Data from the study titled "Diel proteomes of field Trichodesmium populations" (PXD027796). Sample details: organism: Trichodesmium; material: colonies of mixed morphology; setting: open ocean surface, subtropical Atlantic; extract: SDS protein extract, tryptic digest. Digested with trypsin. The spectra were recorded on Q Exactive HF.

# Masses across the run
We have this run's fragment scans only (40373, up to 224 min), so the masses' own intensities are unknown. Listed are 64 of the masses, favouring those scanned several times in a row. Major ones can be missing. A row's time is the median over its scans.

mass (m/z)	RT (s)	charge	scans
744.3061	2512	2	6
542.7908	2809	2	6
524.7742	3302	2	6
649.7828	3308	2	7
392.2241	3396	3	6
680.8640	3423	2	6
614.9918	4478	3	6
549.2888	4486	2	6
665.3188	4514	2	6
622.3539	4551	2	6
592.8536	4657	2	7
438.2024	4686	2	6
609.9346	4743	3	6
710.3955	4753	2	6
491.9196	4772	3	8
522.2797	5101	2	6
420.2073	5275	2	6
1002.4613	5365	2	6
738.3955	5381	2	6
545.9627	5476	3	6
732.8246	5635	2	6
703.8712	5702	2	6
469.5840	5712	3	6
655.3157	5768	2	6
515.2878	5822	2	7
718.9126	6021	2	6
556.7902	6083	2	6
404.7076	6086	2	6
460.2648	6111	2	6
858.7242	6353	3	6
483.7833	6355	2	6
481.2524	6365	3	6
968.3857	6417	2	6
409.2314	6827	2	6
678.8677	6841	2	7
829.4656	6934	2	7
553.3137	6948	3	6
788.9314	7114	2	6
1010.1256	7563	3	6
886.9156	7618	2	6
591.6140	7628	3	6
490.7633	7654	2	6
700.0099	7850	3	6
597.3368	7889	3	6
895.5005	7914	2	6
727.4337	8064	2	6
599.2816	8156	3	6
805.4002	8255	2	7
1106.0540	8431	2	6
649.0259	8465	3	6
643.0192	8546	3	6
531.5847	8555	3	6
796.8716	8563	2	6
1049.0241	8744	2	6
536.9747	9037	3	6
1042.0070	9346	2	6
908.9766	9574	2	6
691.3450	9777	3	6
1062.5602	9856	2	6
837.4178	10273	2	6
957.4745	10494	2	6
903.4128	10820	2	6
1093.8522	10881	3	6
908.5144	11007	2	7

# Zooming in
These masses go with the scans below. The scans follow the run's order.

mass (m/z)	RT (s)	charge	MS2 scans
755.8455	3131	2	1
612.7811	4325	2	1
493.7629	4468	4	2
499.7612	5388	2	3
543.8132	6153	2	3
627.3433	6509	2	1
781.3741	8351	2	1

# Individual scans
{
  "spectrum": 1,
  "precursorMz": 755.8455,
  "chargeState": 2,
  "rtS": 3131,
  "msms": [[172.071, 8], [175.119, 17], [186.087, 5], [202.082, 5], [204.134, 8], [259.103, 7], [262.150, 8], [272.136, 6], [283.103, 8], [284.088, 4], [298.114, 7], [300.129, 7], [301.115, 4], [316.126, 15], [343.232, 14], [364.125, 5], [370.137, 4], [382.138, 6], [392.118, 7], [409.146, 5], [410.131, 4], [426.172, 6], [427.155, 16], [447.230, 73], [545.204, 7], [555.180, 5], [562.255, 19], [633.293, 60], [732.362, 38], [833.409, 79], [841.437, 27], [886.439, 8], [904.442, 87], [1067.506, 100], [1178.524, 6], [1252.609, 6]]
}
Putative peptide: GSNGQYATVADSANR
Estimated confidence: 0.99
Fragment annotation:
- y10, 1067.506
- y9, 904.442
- y8, 833.409
- y4, 447.230
- y6, 633.293
- y7, 732.362
- y5, 562.255
- y1, 175.119
- b5-NH3, 427.155
- b4, 316.126
- internal NG, 172.071
- y9-H2O, 886.439
- internal NGQ, 300.129
- b3, 259.103
- b4-H2O, 298.114
- b5-H2O, 426.172
- y11-NH3, 1178.524
- y12, 1252.609
- y2-NH3, 272.136
- internal SN, 202.082
- internal GQ, 186.087

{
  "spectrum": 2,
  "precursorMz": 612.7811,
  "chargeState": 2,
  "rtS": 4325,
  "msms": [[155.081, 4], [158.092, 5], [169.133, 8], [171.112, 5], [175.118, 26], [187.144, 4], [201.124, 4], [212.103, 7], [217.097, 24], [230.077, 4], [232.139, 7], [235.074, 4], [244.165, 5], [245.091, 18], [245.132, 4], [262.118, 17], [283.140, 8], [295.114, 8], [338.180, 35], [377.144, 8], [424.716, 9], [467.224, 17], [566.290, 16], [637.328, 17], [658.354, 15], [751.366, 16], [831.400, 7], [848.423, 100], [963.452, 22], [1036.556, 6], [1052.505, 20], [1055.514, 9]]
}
Putative peptide: FNDPNAVEYR
Estimated confidence: 0.90
Fragment annotation:
- y7, 848.423
- y2, 338.180
- y1, 175.118
- y8, 963.452
- b2-NH3, 245.091
- y3, 467.224
- b2, 262.118
- y5, 637.328
- y4, 566.290
- y6, 751.366
- y7^2+, 424.716
- b3, 377.144
- internal PNA, 283.140
- internal PN, 212.103
- y7-NH3, 831.400
- y1-NH3, 158.092
- internal AV, 171.112
- internal ND, 230.077

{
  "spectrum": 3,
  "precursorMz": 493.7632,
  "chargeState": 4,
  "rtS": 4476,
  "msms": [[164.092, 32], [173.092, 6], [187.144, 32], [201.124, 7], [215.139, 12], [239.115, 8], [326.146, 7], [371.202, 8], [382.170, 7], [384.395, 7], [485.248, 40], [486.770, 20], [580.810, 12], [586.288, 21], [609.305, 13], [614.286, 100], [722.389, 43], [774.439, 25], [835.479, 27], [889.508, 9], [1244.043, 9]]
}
Putative peptide: RVDGGEVVSTHIIARPHE
Estimated confidence: 0.99
Fragment annotation:
- b6, 614.286
- y6, 722.389
- b5, 485.248
- y7, 835.479
- a6, 586.288
- y8^2+, 486.770
- y5, 609.305
- y10^2+, 580.810
- internal TH, 239.115
- b3, 371.202
- y3, 382.170
- internal STH, 326.146

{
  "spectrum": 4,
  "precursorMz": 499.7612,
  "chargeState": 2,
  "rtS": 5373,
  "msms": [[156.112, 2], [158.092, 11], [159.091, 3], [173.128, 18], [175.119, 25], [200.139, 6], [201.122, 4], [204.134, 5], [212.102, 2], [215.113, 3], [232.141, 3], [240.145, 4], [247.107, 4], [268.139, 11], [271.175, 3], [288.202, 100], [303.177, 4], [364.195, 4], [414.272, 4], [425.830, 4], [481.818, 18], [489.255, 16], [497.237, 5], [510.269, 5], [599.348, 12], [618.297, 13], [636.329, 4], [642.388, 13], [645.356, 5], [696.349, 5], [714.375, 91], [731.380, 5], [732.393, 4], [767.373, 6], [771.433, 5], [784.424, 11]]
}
Putative peptide: [Gln->pyro-Glu]-QRIEWAGR
Estimated confidence: 0.99
Fragment annotation:
- y1, 175.119
- y4, 489.255
- y5, 618.297
- b2, 268.139
- y1-NH3, 158.092
- b6, 767.373
- y6, 731.380
- b4, 510.269
- b5, 696.349
- y3, 303.177
- a2, 240.145
- b3-NH3, 364.195
- immonium W, 159.091
- y2, 232.141
- y2-NH3, 215.113

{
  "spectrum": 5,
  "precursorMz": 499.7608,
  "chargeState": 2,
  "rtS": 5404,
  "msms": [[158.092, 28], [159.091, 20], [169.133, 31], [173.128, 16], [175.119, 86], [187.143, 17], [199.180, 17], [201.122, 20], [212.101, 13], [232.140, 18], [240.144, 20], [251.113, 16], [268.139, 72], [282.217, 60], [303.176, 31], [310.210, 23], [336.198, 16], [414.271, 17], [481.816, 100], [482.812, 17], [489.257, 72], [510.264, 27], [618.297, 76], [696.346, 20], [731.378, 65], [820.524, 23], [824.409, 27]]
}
Same precursor as scan 4. Recurring here: that scan's b4, b5, y1, y2, y3, y4, y5 and y6.
Putative peptide: [Gln->pyro-Glu]-QRIEWAGR
Estimated confidence: 0.99
Fragment annotation:
- y1, 175.119
- y5, 618.297
- b2, 268.139
- y4, 489.257
- y6, 731.378
- y3, 303.176
- y1-NH3, 158.092
- b4, 510.264
- b7, 824.409
- b5, 696.346
- immonium W, 159.091
- a2, 240.144
- y2, 232.140
- b2-NH3, 251.113

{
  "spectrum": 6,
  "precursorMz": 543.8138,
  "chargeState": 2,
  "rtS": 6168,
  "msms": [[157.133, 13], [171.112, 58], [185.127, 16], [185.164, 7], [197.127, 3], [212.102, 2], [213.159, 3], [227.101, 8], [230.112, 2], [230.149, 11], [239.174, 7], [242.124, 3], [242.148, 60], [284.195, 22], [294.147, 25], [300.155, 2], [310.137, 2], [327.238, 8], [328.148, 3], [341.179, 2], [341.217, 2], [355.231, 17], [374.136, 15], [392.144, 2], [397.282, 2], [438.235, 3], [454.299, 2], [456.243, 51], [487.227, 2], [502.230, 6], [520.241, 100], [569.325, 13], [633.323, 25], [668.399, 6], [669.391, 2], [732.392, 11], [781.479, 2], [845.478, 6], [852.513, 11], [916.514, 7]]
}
Putative peptide: AVALVIPEM[Oxidation]K
Estimated confidence: 0.99
Fragment annotation:
- y4, 520.241
- b3, 242.148
- b2, 171.112
- y4-CH4SO, 456.243
- y2, 294.147
- y5, 633.323
- internal VAL, 284.195
- b4, 355.231
- internal AL, 185.127
- internal PEM[Oxidation], 374.136
- y5-CH4SO, 569.325
- internal AL-CO, 157.133
- y2-CH4SO, 230.149
- y6, 732.392
- y8-CH4SO, 852.513
- a4, 327.238
- internal PE, 227.101
- internal LV-CO, 185.164
- y8, 916.514
- y7, 845.478
- y6-CH4SO, 668.399
- y4-H2O, 502.230
- internal LV, 213.159
- y7-CH4SO, 781.479
- b5, 454.299

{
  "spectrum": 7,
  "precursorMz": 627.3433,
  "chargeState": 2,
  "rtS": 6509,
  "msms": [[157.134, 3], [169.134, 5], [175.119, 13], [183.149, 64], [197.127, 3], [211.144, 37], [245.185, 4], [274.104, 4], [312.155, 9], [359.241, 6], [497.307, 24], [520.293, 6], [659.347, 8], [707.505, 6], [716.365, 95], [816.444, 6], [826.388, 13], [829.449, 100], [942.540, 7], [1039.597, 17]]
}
Putative peptide: VDPILGGNEALR
Estimated confidence: 0.99
Fragment annotation:
- y8, 829.449
- y7, 716.365
- internal PI-CO, 183.149
- internal PI, 211.144
- y10, 1039.597
- y1, 175.119
- b3, 312.155
- y6, 659.347
- y9, 942.540
- y10^2+, 520.293
- y3, 359.241

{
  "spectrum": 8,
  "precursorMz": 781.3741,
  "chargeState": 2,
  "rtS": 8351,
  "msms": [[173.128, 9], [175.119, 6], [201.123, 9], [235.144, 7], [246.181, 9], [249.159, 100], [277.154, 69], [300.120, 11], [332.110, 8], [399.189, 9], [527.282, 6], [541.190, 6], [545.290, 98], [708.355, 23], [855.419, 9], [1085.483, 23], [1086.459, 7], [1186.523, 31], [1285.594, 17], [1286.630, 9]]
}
Putative peptide: LYVTDDFYPSDVK
Estimated confidence: 0.99
Fragment annotation:
- a2, 249.159
- y5, 545.290
- b2, 277.154
- y10, 1186.523
- y6, 708.355
- y9, 1085.483
- y11, 1285.594
- internal PSD, 300.120
- internal PSDV, 399.189
- y2, 246.181
- internal VT, 201.123
- y7, 855.419
- internal VT-CO, 173.128
- internal TDD, 332.110
- y5-H2O, 527.282
- internal DDFY, 541.190

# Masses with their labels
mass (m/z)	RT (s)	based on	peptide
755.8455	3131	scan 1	GSNGQYATVADSANR
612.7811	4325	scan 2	FNDPNAVEYR
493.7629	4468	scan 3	RVDGGEVVSTHIIARPHE
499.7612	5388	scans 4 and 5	[Gln->pyro-Glu]-QRIEWAGR
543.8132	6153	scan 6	AVALVIPEM[Oxidation]K
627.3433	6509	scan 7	VDPILGGNEALR
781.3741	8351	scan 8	LYVTDDFYPSDVK